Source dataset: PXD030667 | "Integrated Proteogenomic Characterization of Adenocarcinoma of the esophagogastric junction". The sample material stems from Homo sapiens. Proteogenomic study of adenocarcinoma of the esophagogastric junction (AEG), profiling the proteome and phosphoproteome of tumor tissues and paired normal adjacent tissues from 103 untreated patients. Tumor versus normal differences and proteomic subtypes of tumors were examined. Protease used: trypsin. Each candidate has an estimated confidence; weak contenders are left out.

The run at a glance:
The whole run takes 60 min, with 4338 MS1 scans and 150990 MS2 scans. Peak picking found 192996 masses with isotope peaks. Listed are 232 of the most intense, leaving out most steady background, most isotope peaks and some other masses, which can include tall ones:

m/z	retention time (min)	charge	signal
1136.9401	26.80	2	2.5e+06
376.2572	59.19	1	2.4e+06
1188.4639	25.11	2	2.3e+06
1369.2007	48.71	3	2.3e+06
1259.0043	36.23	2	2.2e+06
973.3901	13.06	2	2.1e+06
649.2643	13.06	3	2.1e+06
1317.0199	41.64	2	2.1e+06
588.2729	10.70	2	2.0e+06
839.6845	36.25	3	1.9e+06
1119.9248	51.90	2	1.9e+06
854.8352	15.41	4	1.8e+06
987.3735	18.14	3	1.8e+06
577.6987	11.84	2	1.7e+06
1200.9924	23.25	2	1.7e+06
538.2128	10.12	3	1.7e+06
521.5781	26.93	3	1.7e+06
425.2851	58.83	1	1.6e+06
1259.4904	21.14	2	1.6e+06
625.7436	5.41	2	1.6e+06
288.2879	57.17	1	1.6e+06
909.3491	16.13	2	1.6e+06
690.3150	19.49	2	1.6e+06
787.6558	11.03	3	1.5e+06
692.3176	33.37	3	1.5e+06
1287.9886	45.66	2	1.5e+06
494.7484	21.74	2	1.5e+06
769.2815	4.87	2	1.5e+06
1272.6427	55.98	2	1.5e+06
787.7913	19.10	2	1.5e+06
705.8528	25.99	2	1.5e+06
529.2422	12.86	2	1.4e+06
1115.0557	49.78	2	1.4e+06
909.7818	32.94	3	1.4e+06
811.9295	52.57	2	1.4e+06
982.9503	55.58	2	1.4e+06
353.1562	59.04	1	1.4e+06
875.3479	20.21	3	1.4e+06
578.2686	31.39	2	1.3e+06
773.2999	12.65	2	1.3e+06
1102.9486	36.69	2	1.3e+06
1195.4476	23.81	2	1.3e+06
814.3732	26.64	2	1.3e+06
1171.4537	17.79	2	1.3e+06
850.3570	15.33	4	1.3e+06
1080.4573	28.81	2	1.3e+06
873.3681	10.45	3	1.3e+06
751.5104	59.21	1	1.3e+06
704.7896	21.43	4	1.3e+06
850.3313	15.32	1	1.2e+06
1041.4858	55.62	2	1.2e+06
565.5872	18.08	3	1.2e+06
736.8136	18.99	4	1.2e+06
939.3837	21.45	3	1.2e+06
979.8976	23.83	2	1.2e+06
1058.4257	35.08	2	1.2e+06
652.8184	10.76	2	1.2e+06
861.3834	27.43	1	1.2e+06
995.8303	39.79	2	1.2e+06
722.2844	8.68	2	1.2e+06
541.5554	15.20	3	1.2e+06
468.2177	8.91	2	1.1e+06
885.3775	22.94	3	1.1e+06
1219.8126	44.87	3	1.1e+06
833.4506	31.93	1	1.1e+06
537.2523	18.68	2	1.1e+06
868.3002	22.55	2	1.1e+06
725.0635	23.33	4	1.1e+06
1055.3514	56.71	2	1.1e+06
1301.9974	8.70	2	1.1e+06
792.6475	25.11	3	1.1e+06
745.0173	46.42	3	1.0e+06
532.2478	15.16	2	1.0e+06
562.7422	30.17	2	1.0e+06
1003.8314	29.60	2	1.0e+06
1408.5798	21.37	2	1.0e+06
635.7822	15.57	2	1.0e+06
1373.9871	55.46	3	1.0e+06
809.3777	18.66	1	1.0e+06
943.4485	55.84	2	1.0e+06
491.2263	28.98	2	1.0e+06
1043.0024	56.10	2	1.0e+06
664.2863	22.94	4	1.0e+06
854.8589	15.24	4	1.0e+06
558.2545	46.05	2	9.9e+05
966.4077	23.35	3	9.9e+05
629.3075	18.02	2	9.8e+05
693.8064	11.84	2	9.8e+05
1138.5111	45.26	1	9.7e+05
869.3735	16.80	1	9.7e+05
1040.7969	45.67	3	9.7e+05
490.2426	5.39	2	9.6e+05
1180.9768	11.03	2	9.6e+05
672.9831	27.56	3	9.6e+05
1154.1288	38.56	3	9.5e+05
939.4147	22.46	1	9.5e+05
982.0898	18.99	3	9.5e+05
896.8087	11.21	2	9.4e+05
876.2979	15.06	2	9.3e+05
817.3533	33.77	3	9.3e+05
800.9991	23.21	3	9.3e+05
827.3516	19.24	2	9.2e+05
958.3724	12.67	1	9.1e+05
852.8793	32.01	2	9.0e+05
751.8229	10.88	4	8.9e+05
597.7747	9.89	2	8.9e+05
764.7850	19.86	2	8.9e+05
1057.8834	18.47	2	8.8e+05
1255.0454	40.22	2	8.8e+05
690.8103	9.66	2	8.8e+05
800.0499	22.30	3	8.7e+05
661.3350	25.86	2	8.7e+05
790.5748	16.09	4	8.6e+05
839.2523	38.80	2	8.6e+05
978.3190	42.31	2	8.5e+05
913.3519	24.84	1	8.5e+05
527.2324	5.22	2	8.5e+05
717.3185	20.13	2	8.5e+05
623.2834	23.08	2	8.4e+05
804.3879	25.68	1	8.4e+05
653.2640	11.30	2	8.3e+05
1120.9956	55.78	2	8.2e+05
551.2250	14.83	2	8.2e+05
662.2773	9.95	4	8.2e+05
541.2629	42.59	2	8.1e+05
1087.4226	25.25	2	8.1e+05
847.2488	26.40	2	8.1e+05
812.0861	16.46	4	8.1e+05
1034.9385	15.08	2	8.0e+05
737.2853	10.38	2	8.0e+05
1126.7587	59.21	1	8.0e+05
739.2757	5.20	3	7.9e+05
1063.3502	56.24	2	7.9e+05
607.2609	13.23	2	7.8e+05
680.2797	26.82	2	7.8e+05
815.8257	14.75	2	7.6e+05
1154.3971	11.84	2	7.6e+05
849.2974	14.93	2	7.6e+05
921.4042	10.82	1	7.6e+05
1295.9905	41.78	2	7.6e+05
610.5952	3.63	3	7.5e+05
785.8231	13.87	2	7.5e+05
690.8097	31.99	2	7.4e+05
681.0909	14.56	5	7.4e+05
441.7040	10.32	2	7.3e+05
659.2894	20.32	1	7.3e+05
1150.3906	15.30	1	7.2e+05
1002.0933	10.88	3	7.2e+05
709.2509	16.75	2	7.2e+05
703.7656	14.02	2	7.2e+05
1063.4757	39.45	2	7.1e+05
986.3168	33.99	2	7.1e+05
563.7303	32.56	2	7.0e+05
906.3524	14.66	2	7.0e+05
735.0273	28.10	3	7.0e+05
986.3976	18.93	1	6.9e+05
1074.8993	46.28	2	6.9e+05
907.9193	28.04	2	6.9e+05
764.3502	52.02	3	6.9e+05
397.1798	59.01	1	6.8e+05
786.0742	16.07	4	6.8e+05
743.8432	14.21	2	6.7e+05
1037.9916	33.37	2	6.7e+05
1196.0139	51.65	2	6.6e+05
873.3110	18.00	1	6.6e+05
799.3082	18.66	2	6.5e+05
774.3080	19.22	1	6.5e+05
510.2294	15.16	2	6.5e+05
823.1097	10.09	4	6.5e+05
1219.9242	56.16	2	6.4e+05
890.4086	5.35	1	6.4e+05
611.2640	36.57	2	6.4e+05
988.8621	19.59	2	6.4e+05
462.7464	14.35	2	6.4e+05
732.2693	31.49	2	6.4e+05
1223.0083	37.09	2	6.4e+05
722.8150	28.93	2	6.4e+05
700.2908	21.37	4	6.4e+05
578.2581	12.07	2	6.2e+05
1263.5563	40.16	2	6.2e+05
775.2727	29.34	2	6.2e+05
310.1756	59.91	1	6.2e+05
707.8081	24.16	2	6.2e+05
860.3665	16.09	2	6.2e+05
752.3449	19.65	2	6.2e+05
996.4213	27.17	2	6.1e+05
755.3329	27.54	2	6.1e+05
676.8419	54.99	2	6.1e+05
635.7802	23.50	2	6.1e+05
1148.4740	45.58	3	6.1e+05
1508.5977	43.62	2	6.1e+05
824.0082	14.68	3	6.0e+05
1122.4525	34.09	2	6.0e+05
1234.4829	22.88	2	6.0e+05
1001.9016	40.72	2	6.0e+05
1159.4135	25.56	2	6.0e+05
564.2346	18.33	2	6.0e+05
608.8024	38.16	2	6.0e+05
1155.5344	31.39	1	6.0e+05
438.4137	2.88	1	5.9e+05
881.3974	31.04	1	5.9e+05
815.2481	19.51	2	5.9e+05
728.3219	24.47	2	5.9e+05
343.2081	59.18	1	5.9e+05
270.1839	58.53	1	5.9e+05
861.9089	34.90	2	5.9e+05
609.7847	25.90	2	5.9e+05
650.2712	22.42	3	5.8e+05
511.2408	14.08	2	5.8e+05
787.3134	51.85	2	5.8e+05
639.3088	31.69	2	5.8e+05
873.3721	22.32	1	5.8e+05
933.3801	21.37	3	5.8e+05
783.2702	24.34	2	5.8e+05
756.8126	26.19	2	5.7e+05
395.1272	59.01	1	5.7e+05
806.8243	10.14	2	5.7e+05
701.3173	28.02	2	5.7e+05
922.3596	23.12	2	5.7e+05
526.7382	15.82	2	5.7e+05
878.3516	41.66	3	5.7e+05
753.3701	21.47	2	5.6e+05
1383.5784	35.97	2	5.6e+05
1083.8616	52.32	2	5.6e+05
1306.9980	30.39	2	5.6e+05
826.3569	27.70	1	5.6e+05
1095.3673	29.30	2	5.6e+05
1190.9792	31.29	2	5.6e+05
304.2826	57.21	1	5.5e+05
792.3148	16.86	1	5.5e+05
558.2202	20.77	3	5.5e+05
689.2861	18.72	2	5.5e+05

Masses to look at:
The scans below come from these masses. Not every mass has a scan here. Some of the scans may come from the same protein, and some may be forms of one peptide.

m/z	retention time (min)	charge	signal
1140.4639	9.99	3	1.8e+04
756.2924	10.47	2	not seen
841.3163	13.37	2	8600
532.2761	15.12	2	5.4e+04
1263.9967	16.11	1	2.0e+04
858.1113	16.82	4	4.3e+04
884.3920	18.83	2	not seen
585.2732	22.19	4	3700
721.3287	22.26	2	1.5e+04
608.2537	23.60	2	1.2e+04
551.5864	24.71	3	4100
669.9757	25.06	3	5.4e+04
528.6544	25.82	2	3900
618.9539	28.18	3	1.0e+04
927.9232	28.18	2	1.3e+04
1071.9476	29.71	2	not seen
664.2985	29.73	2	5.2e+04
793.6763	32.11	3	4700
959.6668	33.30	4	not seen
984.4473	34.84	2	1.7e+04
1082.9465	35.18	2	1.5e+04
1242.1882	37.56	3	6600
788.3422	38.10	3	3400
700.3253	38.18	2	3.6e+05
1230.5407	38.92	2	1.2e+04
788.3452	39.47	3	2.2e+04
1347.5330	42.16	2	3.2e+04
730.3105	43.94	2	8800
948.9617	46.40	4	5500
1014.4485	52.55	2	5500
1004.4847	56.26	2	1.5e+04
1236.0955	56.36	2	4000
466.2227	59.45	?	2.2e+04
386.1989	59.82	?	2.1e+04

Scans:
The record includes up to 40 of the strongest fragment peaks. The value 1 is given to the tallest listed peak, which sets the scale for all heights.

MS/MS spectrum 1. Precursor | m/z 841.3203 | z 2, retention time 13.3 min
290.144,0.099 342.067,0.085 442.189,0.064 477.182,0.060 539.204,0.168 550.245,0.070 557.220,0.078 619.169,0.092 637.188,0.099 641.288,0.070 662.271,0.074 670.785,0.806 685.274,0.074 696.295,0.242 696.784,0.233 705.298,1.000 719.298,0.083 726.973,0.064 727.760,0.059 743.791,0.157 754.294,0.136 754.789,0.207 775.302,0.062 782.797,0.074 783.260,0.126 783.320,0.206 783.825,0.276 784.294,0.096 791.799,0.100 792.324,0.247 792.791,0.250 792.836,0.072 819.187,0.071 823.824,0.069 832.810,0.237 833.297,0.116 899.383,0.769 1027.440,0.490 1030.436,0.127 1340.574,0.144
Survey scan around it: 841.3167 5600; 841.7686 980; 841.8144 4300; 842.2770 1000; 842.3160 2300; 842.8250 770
Best candidate: SSS[+79.9663]PSEQGSNSTYDR
Chance of being right: 85%
Alternative assignments: none
Peak identities: 290.144 [y2] | 342.067 [b3] | 442.189 [internal PSEQ] | 557.220 [b6-98] | 637.188 [b6-18] | 641.288 [y5] | 662.271 [y12-17(2+)] | 670.785 [y12(2+)] | 685.274 [b7-98] | 705.298 [y13-98(2+)] | 754.294 [y13(2+)] | 754.789 [y13(2+) isotope] | 783.260 [b7] | 792.324 [p-98(2+)] | 832.810 [p-17(2+)] | 899.383 [y8] | 1027.440 [y9] | 1340.574 [y12]

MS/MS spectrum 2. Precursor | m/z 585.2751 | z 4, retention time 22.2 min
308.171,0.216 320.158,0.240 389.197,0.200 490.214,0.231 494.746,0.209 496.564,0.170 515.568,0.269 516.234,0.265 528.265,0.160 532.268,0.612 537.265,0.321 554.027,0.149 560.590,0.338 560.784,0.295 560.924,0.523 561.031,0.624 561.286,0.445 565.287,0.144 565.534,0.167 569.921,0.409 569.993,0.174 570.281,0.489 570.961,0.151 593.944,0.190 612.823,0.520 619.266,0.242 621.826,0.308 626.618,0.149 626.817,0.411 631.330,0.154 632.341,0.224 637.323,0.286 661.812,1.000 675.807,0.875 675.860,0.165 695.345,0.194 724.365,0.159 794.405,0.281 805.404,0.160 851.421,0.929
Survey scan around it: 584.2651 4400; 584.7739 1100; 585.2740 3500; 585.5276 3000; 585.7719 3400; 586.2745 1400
Best candidate: S[+79.9663]SRPIRDSSGNLHGYVAEGGAK
Chance of being right: 30%
Alternative assignments: SS[+79.9663]RPIRDSSGNLHGYVAEGGAK [30%]; SSRPIRDS[+79.9663]SGNLHGYVAEGGAK [15%]; SSRPIRDSS[+79.9663]GNLHGYVAEGGAK [10%]
Localization is not certain.
Peak identities, assuming the first: 308.171 [internal LHG] | 320.158 [internal GYV] | 389.197 [b6(2+)] | 490.214 [b8(2+)] | 494.746 [y10(2+)] | 496.564 [b13(3+)] | 515.568 [b14(3+)] | 532.268 [y6] | 560.784 [p-98(4+)] | 561.031 [p-98(4+) isotope] | 561.286 [p-98(4+) 2nd isotope] | 569.921 [b15(3+)] | 570.281 [b11-98(2+)] | 619.266 [b11(2+)] | 626.618 [b17(3+)] | 626.817 [b12-98(2+)] | 631.330 [y7] | 675.807 [b12(2+)] | 695.345 [b13-98(2+)] | 724.365 [y21(3+)] | 794.405 [y8] | 805.404 [b15-98(2+)] | 851.421 [y9]

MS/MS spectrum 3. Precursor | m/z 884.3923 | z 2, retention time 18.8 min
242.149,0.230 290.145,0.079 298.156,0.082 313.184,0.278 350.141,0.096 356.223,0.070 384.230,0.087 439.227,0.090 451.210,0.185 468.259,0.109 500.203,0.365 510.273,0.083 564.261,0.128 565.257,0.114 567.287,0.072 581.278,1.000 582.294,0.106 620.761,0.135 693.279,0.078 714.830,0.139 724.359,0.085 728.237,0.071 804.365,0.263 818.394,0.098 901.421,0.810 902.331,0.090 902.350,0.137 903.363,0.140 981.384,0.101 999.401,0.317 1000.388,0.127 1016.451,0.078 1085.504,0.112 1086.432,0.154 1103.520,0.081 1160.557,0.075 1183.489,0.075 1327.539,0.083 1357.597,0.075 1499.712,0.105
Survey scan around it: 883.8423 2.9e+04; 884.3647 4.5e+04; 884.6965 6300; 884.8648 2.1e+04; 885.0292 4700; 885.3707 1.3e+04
Best candidate: VAAAAGSGPSPPGS[+79.9663]PGHDR
Chance of being right: 99%
Alternative assignments: none
Peak identities: 242.149 [b3] | 290.145 [y2] | 313.184 [b4] | 500.203 [y9(2+)] | 567.287 [b8-18] | 581.278 [y5] | 620.761 [y12(2+)] | 714.830 [y16-98(2+)] | 804.365 [y8-98] | 901.421 [y9-98] | 902.350 [y8] | 981.384 [y9-18] | 999.401 [y9] | 1085.504 [y11-98] | 1086.432 [y10] | 1183.489 [y11] | 1327.539 [y13]

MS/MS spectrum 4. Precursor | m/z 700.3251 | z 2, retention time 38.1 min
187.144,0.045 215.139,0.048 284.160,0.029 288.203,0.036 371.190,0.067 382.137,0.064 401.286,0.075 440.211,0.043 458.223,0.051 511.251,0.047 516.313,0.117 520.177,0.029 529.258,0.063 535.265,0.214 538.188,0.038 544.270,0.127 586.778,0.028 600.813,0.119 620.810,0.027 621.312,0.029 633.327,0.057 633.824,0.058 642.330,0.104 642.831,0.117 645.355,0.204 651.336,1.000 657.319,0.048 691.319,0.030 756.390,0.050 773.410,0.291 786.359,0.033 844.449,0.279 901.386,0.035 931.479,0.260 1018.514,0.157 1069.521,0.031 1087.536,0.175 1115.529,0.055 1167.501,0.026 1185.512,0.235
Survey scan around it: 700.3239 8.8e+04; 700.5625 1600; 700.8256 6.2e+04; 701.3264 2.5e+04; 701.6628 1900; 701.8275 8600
Best candidate: TLS[+79.9663]SSAQEDIIR
Chance of being right: 99%
Alternative assignments: none
Peak identities: 187.144 [a2] | 215.139 [b2] | 284.160 [b3-98] | 288.203 [y2] | 371.190 [b4-98] | 382.137 [b3] | 401.286 [y3] | 458.223 [b5-98] | 516.313 [y4] | 529.258 [b6-98] | 538.188 [b5-18] | 544.270 [y10-98(2+)] | 600.813 [y11-98(2+)] | 645.355 [y5] | 651.336 [p-98(2+)] | 657.319 [b7-98] | 691.319 [p-18(2+)] | 756.390 [y6-17] | 773.410 [y6] | 786.359 [b8-98] | 844.449 [y7] | 901.386 [b9-98] | 931.479 [y8] | 1018.514 [y9] | 1087.536 [y10-98] | 1167.501 [y10-18] | 1185.512 [y10]

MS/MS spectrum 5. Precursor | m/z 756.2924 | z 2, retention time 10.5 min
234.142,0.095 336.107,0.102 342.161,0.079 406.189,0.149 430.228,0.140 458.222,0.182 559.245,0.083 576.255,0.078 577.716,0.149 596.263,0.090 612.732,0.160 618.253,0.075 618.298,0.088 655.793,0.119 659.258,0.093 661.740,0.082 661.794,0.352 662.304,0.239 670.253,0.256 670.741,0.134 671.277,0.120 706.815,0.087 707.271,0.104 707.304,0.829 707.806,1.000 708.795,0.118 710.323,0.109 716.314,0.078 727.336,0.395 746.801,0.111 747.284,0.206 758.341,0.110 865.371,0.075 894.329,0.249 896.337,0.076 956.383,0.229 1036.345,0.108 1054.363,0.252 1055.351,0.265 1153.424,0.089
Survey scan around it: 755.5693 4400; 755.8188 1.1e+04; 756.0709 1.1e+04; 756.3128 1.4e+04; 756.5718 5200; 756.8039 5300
Best candidate: TADAVC[+57.0215]S[+79.9663]PSHGDSK
Chance of being right: 98%
Alternative assignments: none
Peak identities: 234.142 [y2] | 406.189 [y4] | 430.228 [a5] | 458.222 [b5] | 612.732 [y11(2+)] | 618.253 [b6] | 661.740 [y12-17(2+)] | 670.253 [y12(2+)] | 707.304 [p-98(2+)] | 707.806 [p-98(2+) isotope] | 710.323 [y7-17] | 727.336 [y7] | 747.284 [p-18(2+)] | 894.329 [y8] | 956.383 [y9-98] | 1036.345 [y9-18] | 1054.363 [y9] | 1153.424 [y10]

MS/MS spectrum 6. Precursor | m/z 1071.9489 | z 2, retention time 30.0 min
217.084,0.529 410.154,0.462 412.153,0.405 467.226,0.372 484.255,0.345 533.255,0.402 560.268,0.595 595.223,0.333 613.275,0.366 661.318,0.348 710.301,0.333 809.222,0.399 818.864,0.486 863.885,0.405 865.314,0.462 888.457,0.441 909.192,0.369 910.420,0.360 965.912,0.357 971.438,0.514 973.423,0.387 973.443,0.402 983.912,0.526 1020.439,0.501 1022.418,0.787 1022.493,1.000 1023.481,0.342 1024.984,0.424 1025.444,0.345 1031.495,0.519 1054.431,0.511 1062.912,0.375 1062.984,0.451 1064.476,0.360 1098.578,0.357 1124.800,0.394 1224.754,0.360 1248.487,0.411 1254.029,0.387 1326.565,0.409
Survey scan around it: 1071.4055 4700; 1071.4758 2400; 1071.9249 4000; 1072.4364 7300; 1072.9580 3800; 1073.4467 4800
Best candidate: no peptide assigned

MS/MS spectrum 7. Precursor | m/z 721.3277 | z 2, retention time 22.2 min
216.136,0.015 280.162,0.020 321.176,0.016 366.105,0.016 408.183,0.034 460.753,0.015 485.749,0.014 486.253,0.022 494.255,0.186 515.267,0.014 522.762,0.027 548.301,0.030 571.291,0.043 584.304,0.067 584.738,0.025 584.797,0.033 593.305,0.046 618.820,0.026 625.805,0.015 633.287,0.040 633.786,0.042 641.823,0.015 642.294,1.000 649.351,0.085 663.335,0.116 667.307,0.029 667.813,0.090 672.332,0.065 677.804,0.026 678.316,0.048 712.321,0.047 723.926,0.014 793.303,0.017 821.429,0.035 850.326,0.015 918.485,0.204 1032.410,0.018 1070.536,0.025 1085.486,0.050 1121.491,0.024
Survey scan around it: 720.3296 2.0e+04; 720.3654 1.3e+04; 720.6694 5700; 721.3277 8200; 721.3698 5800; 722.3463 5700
Best candidate: SAPTS[+79.9663]PTATNISSK
Chance of being right: 99%
Alternative assignments: none
Peak identities: 216.136 [y2-18] | 321.176 [y3] | 366.105 [internal PTS[+79.9663]] | 494.255 [y10-98(2+)] | 548.301 [y5] | 593.305 [y12-98(2+)] | 633.287 [y12-18(2+)] | 633.786 [y12-17(2+)] | 642.294 [y12(2+)] | 649.351 [y6] | 672.332 [p-98(2+)] | 677.804 [y13(2+)] | 712.321 [p-18(2+)] | 793.303 [b8] | 821.429 [y8] | 918.485 [y9] | 1085.486 [y10] | 1121.491 [b11]

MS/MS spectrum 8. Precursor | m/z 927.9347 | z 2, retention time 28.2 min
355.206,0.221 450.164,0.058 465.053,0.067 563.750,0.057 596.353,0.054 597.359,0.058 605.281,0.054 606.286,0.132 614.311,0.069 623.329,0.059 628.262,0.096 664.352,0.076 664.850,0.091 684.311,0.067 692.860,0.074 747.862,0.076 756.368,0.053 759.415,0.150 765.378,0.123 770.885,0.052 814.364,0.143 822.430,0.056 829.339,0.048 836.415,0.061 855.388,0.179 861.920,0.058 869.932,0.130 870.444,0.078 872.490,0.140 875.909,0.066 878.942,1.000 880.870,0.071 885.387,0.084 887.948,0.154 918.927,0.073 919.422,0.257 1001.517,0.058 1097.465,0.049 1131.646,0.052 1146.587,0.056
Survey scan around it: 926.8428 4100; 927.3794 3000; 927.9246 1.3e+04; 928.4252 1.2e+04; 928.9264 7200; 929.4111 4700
Best candidate: NLSDS[+79.9663]EKELYIQHAK
Chance of being right: 90%
Alternative assignments: NLS[+79.9663]DSEKELYIQHAK [10%]
Localization is not certain.
Peak identities, assuming the first: 355.206 [y3] | 596.353 [y5] | 628.262 [b6-98] | 664.352 [y11-98(2+)] | 664.850 [y11-98(2+) isotope] | 759.415 [y6] | 765.378 [y13-98(2+)] | 814.364 [y13(2+)] | 872.490 [y7] | 878.942 [p-98(2+)] | 885.387 [b8-98] | 918.927 [p-18(2+)] | 919.422 [p-17(2+)] | 1001.517 [y8]

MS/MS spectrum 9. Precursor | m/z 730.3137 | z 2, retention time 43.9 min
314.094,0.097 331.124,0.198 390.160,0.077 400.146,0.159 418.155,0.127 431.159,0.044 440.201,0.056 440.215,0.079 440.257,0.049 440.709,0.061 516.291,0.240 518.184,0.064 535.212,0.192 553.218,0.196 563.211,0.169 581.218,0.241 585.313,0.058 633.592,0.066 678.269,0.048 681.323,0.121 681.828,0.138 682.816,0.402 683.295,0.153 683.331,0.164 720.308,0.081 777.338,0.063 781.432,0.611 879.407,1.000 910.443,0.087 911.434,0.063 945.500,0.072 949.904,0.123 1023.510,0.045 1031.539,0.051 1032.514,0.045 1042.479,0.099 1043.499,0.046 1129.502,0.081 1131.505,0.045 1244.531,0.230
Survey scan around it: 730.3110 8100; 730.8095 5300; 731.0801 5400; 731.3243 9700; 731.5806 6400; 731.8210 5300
Best candidate: SQDSYPVS[+79.9663]PRPF
Chance of being right: 99%
Alternative assignments: none
Peak identities: 314.094 [b3-17] | 331.124 [b3] | 390.160 [a4] | 400.146 [b4-18] | 418.155 [b4] | 516.291 [y4] | 563.211 [b5-18] | 581.218 [b5] | 585.313 [y5-98] | 678.269 [b6] | 681.323 [p-98(2+)] | 681.828 [p-98(2+) isotope] | 683.295 [y5] | 777.338 [b7] | 781.432 [y7-98] | 879.407 [y7] | 1042.479 [y8] | 1129.502 [y9] | 1244.531 [y10]

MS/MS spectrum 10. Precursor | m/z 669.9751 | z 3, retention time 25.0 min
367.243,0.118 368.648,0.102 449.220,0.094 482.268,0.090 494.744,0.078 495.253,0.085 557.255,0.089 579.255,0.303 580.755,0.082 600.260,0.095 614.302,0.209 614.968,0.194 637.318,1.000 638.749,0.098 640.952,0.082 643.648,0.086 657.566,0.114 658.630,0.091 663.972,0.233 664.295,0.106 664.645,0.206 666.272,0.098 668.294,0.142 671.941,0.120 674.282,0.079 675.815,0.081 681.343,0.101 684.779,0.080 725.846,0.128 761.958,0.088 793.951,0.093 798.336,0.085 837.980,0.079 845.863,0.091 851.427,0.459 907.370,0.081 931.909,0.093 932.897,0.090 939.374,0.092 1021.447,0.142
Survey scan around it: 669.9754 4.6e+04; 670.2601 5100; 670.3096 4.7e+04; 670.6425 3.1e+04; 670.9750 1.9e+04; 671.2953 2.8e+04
Best candidate: PIRDS[+79.9663]SGNLHGYVAEGGAK
Chance of being right: 35%
Alternative assignments: PIRDSS[+79.9663]GNLHGYVAEGGAK [25%]
Localization is not certain.
Peak identities, assuming the first: 367.243 [b3] | 368.648 [b6(2+)] | 482.268 [b4] | 494.744 [y10(2+)] | 579.255 [b10(2+)] | 614.302 [y7-17] | 637.318 [p-98(3+)] | 663.972 [p-18(3+)] | 664.295 [p-17(3+)] | 851.427 [y9] | 907.370 [b8]

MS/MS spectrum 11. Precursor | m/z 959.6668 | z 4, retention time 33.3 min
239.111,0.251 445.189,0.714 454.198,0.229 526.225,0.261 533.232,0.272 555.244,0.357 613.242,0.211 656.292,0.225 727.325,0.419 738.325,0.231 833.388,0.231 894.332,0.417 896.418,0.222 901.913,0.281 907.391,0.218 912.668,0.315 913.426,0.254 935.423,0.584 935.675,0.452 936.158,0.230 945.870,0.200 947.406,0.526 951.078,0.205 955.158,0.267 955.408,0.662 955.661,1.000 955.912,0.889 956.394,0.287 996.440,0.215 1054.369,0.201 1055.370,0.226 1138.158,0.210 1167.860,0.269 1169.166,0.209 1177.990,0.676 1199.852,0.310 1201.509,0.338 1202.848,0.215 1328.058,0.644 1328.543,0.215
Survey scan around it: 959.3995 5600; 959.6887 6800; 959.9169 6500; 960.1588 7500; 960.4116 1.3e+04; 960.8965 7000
Against scan 5, the neutral mass is about 2324.07 Da heavier. Recurring here: scan 5's y7, y8 and y9.
Best candidate: HTGETPNSTASVEGLPNHVHQMTADAVC[+57.0215]S[+79.9663]PSHGDSK
Chance of being right: 70%
Alternative assignments: HTGETPNSTASVEGLPNHVHQMTADAVC[+57.0215]SPSHGDS[+79.9663]K [15%]; HTGETPNSTASVEGLPNHVHQMTADAVC[+57.0215]SPS[+79.9663]HGDSK [5%]
Localization is not certain.
Peak identities, assuming the first: 239.111 [b2] | 454.198 [b9-18(2+)] | 526.225 [b5] | 533.232 [b11-18(2+)] | 656.292 [b13(2+)] | 727.325 [y7] | 894.332 [y8] | 907.391 [b9-18] | 945.870 [y17-17(2+)] | 947.406 [y26(3+)] | 955.158 [p-18(4+)] | 955.408 [p-17(4+)] | 955.661 [p-17(4+) isotope] | 955.912 [p-17(4+) 2nd isotope] | 956.394 [y9-98] | 996.440 [b10] | 1054.369 [y9] | 1055.370 [y9 isotope] | 1177.990 [y21(2+)] | 1199.852 [y34(3+)] | 1201.509 [b34(3+)]

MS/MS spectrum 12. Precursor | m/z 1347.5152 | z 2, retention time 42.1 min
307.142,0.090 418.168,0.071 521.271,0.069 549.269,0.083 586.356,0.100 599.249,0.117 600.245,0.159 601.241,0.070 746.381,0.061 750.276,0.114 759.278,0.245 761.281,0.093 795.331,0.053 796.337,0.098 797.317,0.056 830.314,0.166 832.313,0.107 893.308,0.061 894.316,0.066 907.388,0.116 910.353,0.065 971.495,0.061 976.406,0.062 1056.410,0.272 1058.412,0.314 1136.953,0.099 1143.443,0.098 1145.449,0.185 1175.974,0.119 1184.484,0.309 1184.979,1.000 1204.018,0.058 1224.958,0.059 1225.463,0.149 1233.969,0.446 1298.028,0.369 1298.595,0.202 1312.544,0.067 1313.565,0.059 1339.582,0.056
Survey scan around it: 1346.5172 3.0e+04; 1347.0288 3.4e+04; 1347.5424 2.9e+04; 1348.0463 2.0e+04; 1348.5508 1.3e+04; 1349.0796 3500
Best candidate: none found

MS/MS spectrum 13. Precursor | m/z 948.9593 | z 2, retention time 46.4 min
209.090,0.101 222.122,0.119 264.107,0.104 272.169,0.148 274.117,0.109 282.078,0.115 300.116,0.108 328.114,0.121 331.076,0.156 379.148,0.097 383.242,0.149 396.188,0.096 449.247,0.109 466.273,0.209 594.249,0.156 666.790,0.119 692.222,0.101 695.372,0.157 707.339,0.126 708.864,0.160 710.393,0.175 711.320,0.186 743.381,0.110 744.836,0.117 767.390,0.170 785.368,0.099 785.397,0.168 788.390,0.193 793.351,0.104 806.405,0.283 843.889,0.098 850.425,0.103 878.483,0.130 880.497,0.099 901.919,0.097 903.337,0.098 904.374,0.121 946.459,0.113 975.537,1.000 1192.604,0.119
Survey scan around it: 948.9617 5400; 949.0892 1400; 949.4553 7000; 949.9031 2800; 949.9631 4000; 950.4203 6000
Best candidate: LVTS[+79.9663]PQSEPPAPFPPPR
Chance of being right: 95%
Alternative assignments: none
Peak identities: 272.169 [y2] | 449.247 [y4-17] | 466.273 [y4] | 695.372 [b7-98] | 708.864 [y13(2+)] | 710.393 [y6] | 743.381 [y14-98(2+)] | 793.351 [b7] | 878.483 [y8] | 904.374 [b8-18] | 975.537 [y9]

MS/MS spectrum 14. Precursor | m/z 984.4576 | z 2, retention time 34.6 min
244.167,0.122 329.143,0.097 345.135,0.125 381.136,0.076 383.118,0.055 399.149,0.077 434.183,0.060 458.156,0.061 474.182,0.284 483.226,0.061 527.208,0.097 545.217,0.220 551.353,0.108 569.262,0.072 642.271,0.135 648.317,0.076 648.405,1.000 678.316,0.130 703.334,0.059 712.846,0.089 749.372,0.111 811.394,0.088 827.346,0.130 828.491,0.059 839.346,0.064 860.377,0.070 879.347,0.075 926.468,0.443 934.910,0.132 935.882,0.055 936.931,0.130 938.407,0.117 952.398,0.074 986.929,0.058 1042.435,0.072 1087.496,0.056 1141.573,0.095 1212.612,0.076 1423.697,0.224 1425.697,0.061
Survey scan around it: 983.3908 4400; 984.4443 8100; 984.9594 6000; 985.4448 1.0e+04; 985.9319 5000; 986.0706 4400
Best candidate: TDQEAPNASQPT[+79.9663]PPPLPK
Chance of being right: 99%
Alternative assignments: none
Peak identities: 244.167 [y2] | 329.143 [internal QEA] | 345.135 [b3] | 474.182 [b4] | 527.208 [b5-18] | 545.217 [b5] | 551.353 [y5] | 642.271 [b6] | 648.405 [y6] | 703.334 [y13-18(2+)] | 827.346 [b8] | 828.491 [y8-98] | 926.468 [y8] | 1042.435 [b10] | 1141.573 [y10] | 1212.612 [y11] | 1423.697 [y13]

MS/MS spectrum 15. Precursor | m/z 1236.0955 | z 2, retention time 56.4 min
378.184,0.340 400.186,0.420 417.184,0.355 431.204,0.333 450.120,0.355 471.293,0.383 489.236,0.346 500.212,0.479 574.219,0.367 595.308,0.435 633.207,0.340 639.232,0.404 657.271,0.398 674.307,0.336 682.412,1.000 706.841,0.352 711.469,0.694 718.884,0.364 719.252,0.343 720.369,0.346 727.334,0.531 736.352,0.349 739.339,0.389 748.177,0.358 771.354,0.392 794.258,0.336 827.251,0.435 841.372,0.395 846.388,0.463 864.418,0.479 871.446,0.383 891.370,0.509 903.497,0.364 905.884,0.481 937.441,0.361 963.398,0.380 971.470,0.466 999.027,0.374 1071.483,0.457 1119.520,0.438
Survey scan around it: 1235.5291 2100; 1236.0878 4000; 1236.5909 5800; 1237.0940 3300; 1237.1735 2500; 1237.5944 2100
Best candidate: YSEPVSLGSAQS[+79.9663]PPLS[+79.9663]PLALGIK
Chance of being right: 45%
Alternative assignments: ARVDHGAEIITQSPGRS[+79.9663]SVASPR [15%]; YSEPVS[+79.9663]LGSAQS[+79.9663]PPLSPLALGIK [5%]
Peak identities, assuming the first: 711.469 [y7] | 1119.520 [b11]

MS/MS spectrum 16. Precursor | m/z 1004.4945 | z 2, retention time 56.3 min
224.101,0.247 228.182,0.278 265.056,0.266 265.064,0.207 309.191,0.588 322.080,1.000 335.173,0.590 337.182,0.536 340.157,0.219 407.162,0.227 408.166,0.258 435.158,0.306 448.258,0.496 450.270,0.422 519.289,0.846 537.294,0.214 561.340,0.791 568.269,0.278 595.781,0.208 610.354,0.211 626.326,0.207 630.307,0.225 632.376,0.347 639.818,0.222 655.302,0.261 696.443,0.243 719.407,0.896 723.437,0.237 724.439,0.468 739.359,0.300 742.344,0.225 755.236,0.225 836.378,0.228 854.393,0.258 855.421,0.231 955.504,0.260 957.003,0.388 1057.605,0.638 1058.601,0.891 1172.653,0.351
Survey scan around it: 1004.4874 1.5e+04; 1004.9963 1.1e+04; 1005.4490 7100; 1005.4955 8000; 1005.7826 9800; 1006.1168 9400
Best candidate: S[+79.9663]PGLLSSDNPQLSALLMGK
Chance of being right: 99%
Alternative assignments: none
Peak identities: 224.101 [b3-98] | 265.056 [b2] | 322.080 [b3] | 335.173 [y3] | 337.182 [b4-98] | 340.157 [internal NPQ] | 435.158 [b4] | 448.258 [y4] | 450.270 [b5-98] | 537.294 [b6-98] | 561.340 [y5] | 610.354 [internal PQLSAL] | 632.376 [y6] | 719.407 [y7] | 739.359 [b8-98] | 955.504 [p-98(2+)] | 1057.605 [y10]

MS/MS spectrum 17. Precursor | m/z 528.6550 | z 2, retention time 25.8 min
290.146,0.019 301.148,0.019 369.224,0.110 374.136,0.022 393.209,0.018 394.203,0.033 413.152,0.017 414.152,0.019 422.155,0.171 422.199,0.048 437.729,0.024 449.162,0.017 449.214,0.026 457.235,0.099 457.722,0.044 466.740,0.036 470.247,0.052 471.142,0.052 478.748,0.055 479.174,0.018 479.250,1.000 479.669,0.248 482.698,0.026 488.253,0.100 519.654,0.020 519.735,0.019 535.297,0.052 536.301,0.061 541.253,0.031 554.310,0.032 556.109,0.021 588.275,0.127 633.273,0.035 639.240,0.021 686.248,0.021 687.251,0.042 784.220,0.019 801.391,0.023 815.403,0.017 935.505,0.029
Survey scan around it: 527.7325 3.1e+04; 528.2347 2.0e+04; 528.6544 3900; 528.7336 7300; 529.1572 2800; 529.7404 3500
Best candidate: not identified

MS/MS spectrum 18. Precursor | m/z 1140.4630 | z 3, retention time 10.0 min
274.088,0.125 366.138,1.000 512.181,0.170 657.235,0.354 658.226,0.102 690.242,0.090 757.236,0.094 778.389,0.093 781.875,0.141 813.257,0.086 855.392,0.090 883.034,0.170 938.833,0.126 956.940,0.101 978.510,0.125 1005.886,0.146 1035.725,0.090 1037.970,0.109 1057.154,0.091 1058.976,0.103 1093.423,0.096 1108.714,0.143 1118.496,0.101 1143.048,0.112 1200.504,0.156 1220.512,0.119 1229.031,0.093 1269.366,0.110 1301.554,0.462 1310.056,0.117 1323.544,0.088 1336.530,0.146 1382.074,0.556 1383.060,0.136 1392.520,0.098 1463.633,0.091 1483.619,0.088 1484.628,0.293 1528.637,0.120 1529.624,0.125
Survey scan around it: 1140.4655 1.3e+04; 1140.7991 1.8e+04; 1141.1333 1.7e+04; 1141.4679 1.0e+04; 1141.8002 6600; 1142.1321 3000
Best candidate: no reliable match

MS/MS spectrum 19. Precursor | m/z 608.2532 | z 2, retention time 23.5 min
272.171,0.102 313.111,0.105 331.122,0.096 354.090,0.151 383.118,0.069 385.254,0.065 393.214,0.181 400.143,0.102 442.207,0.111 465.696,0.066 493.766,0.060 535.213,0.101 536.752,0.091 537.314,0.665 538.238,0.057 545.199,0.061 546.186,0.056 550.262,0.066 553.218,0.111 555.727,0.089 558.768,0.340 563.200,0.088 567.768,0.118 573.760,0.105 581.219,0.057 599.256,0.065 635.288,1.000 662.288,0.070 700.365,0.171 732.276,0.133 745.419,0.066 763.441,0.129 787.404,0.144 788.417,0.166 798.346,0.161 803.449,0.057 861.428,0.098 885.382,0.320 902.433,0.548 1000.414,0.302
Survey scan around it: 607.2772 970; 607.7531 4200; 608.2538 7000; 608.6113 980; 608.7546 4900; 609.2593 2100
Relative to scan 9, this peptide measures about 244.12 Da lighter. Recurring here: that scan's b3 and b5. Moved by the same mass: that scan's y4 to 272.171 (y2 here), y7 to 635.288 (y5 here), y8 to 798.346 (y6 here), y9 to 885.382 (y7 here), y10 to 1000.414 (y8 here).
Best candidate: SQDSYPVS[+79.9663]PR
Chance of being right: 99%
Alternative assignments: none
Peak identities: 272.171 [y2] | 313.111 [b3-18] | 331.122 [b3] | 400.143 [b4-18] | 537.314 [y5-98] | 538.238 [y4] | 555.727 [y9-18(2+)] | 563.200 [b5-18] | 581.219 [b5] | 599.256 [p-18(2+)] | 635.288 [y5] | 700.365 [y6-98] | 787.404 [y7-98] | 798.346 [y6] | 885.382 [y7] | 902.433 [y8-98] | 1000.414 [y8]

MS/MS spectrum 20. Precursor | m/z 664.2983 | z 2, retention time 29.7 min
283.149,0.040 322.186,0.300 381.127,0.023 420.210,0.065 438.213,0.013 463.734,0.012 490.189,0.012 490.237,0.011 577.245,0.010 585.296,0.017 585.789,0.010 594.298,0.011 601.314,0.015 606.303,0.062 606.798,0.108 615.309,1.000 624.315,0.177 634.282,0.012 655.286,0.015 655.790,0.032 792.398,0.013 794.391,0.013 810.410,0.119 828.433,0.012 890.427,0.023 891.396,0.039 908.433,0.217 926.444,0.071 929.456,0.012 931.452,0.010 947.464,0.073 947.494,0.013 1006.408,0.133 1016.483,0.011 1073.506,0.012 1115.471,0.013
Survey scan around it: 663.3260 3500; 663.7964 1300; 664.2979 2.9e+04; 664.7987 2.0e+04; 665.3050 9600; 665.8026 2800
Best candidate: RGS[+79.9663]HPYIDFR
Chance of being right: 99%
Alternative assignments: none
Peak identities: 283.149 [b3-98] | 322.186 [y2] | 381.127 [b3] | 420.210 [b4-98] | 577.245 [b9(2+)] | 615.309 [p-98(2+)] | 655.286 [p-18(2+)] | 655.790 [p-17(2+)] | 792.398 [y6-18] | 810.410 [y6] | 891.396 [b7] | 908.433 [b8-98] | 929.456 [y7-18] | 947.464 [y7] | 1006.408 [b8] | 1016.483 [y8-98] | 1073.506 [y9-98]

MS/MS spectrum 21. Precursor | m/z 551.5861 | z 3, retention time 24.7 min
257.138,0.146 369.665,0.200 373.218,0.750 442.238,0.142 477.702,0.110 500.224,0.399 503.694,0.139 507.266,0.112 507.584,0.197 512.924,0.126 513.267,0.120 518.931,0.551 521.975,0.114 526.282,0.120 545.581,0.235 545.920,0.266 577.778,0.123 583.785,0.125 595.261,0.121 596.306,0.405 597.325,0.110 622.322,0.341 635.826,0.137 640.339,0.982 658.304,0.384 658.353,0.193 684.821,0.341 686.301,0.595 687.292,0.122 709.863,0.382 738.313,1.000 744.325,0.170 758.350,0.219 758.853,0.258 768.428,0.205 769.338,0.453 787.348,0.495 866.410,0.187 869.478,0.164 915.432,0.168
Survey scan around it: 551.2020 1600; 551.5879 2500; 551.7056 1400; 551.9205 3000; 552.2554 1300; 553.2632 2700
Best candidate: HFTNWTKPTS[+79.9663]PTR
Chance of being right: 98%
Alternative assignments: none
Peak identities: 257.138 [a2] | 369.665 [y6(2+)] | 373.218 [y3] | 442.238 [y4-98] | 500.224 [b4] | 518.931 [p-98(3+)] | 545.581 [p-18(3+)] | 545.920 [p-18(3+) isotope] | 635.826 [y11-98(2+)] | 640.339 [y6-98] | 658.304 [a5] | 684.821 [y11(2+)] | 686.301 [b5] | 738.313 [y6] | 758.350 [y12(2+)] | 758.853 [y12(2+) isotope] | 768.428 [y7-98] | 769.338 [b6-18] | 787.348 [b6] | 866.410 [y7] | 869.478 [y8-98]

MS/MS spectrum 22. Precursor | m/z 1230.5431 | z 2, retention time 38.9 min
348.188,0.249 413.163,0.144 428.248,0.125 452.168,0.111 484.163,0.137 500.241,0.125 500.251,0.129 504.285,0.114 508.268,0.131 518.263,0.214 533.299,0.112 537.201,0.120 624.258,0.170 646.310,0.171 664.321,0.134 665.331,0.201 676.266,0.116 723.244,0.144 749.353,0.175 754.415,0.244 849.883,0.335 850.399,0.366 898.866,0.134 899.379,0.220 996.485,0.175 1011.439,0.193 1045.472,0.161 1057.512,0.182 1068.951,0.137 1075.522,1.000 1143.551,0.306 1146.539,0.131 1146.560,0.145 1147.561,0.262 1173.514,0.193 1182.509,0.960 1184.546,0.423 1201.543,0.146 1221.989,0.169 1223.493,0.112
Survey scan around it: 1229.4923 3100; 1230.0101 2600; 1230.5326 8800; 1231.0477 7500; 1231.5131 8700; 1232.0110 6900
Best candidate: SLFTSQPS[+79.9663]GEAEAPQTTDSPTTK
Chance of being right: 90%
Alternative assignments: none
Peak identities: 348.188 [b3] | 428.248 [y4-18] | 518.263 [b5-18] | 533.299 [y5] | 646.310 [b6-18] | 664.321 [b6] | 749.353 [y7] | 849.883 [y17-98(2+)] | 850.399 [y8] | 898.866 [y17(2+)] | 1057.512 [y10-18] | 1075.522 [y10] | 1146.560 [y11]

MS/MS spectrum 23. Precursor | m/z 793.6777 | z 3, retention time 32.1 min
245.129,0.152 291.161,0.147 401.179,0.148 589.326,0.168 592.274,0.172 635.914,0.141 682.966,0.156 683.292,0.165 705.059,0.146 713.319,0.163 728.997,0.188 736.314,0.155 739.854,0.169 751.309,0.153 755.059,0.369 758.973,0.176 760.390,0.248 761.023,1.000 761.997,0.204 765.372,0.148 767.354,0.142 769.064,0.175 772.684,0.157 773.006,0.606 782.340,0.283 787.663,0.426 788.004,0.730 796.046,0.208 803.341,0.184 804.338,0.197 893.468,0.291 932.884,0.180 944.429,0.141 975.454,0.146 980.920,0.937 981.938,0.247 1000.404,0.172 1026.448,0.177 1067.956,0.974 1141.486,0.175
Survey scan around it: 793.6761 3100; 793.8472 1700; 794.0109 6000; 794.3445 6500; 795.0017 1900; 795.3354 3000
Best candidate: PFSSPSMS[+79.9663]PSHGM[+15.9949]NIHNLASGK
Chance of being right: 70%
Alternative assignments: PFSSPS[+79.9663]MSPSHGM[+15.9949]NIHNLASGK [10%]
Localization is not certain.
Peak identities, assuming the first: 245.129 [b2] | 291.161 [y3] | 401.179 [b4-18] | 589.326 [y6] | 683.292 [y19(3+)] | 739.854 [y14(2+)] | 761.023 [p-98(3+)] | 787.663 [p-18(3+)] | 788.004 [p-17(3+)] | 803.341 [b8-98] | 975.454 [y19-98(2+)] | 980.920 [y18(2+)] | 1000.404 [b18-18(2+)] | 1067.956 [y20(2+)] | 1141.486 [y21(2+)]

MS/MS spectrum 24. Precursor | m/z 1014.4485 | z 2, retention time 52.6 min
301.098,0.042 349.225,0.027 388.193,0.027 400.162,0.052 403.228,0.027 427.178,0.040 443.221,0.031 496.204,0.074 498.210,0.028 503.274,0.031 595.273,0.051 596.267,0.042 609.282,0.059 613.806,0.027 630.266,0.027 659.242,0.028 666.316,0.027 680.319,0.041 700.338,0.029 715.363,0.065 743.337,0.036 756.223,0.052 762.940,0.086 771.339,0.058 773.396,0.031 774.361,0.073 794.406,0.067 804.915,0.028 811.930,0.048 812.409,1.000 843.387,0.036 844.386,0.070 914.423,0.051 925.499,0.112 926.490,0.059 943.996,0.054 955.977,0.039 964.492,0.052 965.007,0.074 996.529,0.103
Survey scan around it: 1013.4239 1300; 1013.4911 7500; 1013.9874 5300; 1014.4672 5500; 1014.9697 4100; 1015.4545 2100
Best candidate: AC[+57.0215]S[+79.9663]VEELYAIPPDADVAK
Chance of being right: 98%
Alternative assignments: none
Peak identities: 301.098 [b3-98] | 400.162 [b4-98] | 496.204 [internal PPDAD] | 503.274 [y5] | 595.273 [internal PPDADV] | 715.363 [y7] | 756.223 [b6] | 771.339 [b7-98] | 794.406 [y8-18] | 812.409 [y8] | 925.499 [y9] | 996.529 [y10]

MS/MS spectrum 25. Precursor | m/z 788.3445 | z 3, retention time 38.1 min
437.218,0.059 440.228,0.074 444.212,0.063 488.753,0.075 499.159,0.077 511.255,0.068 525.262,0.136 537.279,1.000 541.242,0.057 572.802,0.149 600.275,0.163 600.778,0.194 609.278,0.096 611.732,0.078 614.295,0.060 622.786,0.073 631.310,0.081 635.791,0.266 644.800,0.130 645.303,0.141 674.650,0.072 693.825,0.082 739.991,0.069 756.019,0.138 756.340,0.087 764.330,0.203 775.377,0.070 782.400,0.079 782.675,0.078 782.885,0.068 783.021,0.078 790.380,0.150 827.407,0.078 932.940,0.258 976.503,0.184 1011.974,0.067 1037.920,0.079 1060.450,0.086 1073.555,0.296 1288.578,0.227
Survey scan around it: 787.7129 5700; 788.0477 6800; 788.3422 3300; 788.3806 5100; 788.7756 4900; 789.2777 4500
Best candidate: PFSS[+79.9663]PSMSPSHGMNIHNLASGK
Chance of being right: 35%
Alternative assignments: PFS[+79.9663]SPSMSPSHGMNIHNLASGK [5%]
Localization is not certain.
Peak identities, assuming the first: 499.159 [b4] | 611.732 [b11(2+)] | 631.310 [y12-17(2+)] | 775.377 [y15(2+)] | 782.675 [p-17(3+)] | 932.940 [y18(2+)]

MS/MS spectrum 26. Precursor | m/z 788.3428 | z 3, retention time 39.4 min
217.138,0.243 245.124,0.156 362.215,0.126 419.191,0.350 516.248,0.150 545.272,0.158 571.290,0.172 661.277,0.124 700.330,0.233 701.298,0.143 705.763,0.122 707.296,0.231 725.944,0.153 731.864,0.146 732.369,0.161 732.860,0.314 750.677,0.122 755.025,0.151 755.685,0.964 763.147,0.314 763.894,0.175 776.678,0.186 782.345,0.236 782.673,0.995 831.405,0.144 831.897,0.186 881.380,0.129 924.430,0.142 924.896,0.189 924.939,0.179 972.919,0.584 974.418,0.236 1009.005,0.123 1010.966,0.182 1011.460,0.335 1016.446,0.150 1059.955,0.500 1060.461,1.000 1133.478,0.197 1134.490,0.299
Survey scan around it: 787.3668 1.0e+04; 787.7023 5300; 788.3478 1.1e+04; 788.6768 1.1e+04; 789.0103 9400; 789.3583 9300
Best candidate: PFSSPSMS[+79.9663]PSHGMNIHNLASGK
Chance of being right: 85%
Alternative assignments: none
Peak identities: 217.138 [a2] | 245.124 [b2] | 419.191 [b4] | 516.248 [b5] | 571.290 [y11(2+)] | 705.763 [b13(2+)] | 731.864 [y14(2+)] | 732.369 [y14(2+) isotope] | 755.685 [p-98(3+)] | 782.345 [p-18(3+)] | 782.673 [p-17(3+)] | 831.897 [y16-98(2+)] | 972.919 [y18(2+)] | 1010.966 [y20-98(2+)] | 1011.460 [y20-98(2+) isotope] | 1016.446 [y19(2+)] | 1059.955 [y20(2+)] | 1060.461 [y20(2+) isotope] | 1133.478 [y21(2+)]

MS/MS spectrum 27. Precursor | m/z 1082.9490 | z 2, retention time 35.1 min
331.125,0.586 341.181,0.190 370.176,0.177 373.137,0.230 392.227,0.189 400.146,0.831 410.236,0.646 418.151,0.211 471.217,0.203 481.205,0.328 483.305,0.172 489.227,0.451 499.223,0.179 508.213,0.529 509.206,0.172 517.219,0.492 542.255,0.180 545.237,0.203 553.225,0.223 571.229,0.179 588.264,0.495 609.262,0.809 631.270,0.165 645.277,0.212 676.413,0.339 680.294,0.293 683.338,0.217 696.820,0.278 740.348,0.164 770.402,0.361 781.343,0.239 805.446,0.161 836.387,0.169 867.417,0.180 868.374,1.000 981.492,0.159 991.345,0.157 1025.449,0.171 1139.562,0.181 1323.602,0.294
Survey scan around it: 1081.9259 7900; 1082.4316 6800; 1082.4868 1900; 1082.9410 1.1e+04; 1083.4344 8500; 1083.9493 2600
Best candidate: TDNSVASS[+79.9663]PSSAISTATPS[+79.9663]PK
Chance of being right: 85%
Alternative assignments: TDNSVAS[+79.9663]SPSSAISTATPS[+79.9663]PK [10%]
Localization is not certain.
Peak identities, assuming the first: 331.125 [b3] | 400.146 [b4-18] | 410.236 [y4-98] | 418.151 [b4] | 489.227 [a5] | 499.223 [b5-18] | 508.213 [y4] | 517.219 [b5] | 571.229 [b6-17] | 588.264 [b6] | 609.262 [y5] | 680.294 [y6] | 696.820 [y14-98(2+)] | 740.348 [y15-98(2+)] | 770.402 [y8-98] | 781.343 [y7] | 868.374 [y8] | 1323.602 [y13]

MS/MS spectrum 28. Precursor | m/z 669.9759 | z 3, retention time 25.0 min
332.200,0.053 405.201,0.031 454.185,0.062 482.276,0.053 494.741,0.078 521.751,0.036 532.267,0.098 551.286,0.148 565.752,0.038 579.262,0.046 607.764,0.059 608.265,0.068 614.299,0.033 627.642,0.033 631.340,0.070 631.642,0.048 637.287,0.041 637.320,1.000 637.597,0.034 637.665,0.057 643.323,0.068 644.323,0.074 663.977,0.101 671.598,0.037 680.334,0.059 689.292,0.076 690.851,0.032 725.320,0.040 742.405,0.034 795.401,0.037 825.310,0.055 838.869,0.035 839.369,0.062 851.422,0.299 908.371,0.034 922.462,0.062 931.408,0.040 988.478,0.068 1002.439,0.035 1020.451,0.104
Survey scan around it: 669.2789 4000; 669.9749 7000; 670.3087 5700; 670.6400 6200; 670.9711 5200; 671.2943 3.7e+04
Best candidate: PIRDS[+79.9663]SGNLHGYVAEGGAK
Chance of being right: 80%
Alternative assignments: PIRDSS[+79.9663]GNLHGYVAEGGAK [15%]
Localization is not certain.
Peak identities, assuming the first: 405.201 [b8-98(2+)] | 454.185 [b8(2+)] | 482.276 [b4] | 494.741 [y10(2+)] | 532.267 [y6] | 551.286 [y11(2+)] | 579.262 [b10(2+)] | 607.764 [b11(2+)] | 608.265 [b11(2+) isotope] | 631.340 [y7] | 637.320 [p-98(3+)] | 663.977 [p-18(3+)] | 680.334 [y14(2+)] | 689.292 [b12(2+)] | 838.869 [b15(2+)] | 839.369 [b15(2+) isotope] | 851.422 [y9] | 922.462 [b9-98] | 931.408 [b18(2+)] | 988.478 [y10] | 1002.439 [b9-18] | 1020.451 [b9]

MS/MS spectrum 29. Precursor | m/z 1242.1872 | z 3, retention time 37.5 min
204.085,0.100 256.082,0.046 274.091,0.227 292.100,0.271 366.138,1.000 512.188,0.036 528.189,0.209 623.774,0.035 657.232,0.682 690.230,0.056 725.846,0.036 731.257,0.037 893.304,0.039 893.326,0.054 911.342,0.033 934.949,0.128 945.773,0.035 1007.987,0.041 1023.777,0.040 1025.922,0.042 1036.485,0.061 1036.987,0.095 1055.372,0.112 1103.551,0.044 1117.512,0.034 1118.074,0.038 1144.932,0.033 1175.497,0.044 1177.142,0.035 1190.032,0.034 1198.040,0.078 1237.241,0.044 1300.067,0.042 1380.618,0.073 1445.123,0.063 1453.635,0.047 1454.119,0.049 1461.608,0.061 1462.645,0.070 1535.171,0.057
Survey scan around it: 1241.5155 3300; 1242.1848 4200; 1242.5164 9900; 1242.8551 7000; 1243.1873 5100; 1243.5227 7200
Best candidate: no confident match

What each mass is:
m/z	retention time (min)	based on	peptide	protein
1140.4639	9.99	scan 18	unassigned	-
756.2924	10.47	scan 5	TADAVC[+57.0215]S[+79.9663]PSHGDSK	KDM6A
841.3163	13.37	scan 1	SSS[+79.9663]PSEQGSNSTYDR	DDR2
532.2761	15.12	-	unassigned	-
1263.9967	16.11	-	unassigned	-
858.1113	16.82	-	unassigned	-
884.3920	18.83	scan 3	VAAAAGSGPSPPGS[+79.9663]PGHDR	PI4K2A
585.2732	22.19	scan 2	S[+79.9663]SRPIRDSSGNLHGYVAEGGAK (site uncertain)	ALDH16A1
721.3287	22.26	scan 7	SAPTS[+79.9663]PTATNISSK	PEAK1
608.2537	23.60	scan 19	SQDSYPVS[+79.9663]PR	RANBP9
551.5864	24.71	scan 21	HFTNWTKPTS[+79.9663]PTR	PEAK1
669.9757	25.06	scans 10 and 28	PIRDS[+79.9663]SGNLHGYVAEGGAK (site uncertain)	ALDH16A1
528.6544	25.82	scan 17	unassigned	-
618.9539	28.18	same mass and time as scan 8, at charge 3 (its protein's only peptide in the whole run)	NLSDS[+79.9663]EKELYIQHAK (site uncertain)	TFAM (rests on one peptide)
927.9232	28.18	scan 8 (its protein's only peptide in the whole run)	NLSDS[+79.9663]EKELYIQHAK (site uncertain)	TFAM (rests on one peptide)
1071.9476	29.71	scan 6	unassigned	-
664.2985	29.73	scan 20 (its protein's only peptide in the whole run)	RGS[+79.9663]HPYIDFR	PDE7A (rests on one peptide)
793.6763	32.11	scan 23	PFSSPSMS[+79.9663]PSHGM[+15.9949]NIHNLASGK (site uncertain)	RANBP9
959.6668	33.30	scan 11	HTGETPNSTASVEGLPNHVHQMTADAVC[+57.0215]S[+79.9663]PSHGDSK (site uncertain)	KDM6A
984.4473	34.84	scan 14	TDQEAPNASQPT[+79.9663]PPPLPK	PEAK1
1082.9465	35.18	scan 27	TDNSVASS[+79.9663]PSSAISTATPS[+79.9663]PK (site uncertain)	KDM6A
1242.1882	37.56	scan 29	unassigned	-
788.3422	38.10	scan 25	PFSS[+79.9663]PSMSPSHGMNIHNLASGK (only a guess)	RANBP9, if the peptide is right
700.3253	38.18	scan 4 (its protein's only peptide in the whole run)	TLS[+79.9663]SSAQEDIIR	SH2D4A (rests on one peptide)
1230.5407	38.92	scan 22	SLFTSQPS[+79.9663]GEAEAPQTTDSPTTK	PEAK1
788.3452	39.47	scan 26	PFSSPSMS[+79.9663]PSHGMNIHNLASGK	RANBP9
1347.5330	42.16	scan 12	unassigned	-
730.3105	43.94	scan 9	SQDSYPVS[+79.9663]PRPF	RANBP9
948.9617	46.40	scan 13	LVTS[+79.9663]PQSEPPAPFPPPR	PEAK1
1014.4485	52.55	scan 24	AC[+57.0215]S[+79.9663]VEELYAIPPDADVAK	PEAK1
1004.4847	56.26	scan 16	S[+79.9663]PGLLSSDNPQLSALLMGK	KDM6A
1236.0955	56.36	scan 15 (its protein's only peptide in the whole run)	YSEPVSLGSAQS[+79.9663]PPLS[+79.9663]PLALGIK (only a guess)	FHDC1, if the peptide is right (rests on one peptide)
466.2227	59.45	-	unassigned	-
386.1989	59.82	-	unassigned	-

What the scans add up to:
- Scans 2 and 28: 2 peptides of Aldehyde dehydrogenase family 16 member A1 (ALDH16A1, Q8IZ83). These scans cover residues 543-564 of its 802 residues. Scan 10 may belong here too.
- Scans 5, 11, 16 and 27: 4 peptides of Lysine-specific demethylase 6A (KDM6A, O15550). These scans cover residues 733-787 and 811-831 of its 1401 residues.
- Scans 7, 13, 14, 21, 22 and 24: 6 peptides of Inactive tyrosine-protein kinase PEAK1 (PEAK1, Q9H792). These scans cover residues 568-581, 790-807, 819-841, 858-874, 889-901 and 1140-1157 of its 1746 residues.
- Scans 9, 19, 23 and 26: 3 peptides of Ran-binding protein 9 (RANBP9, Q96S59). These scans cover residues 470-501 of its 729 residues. Scan 25 may belong here too.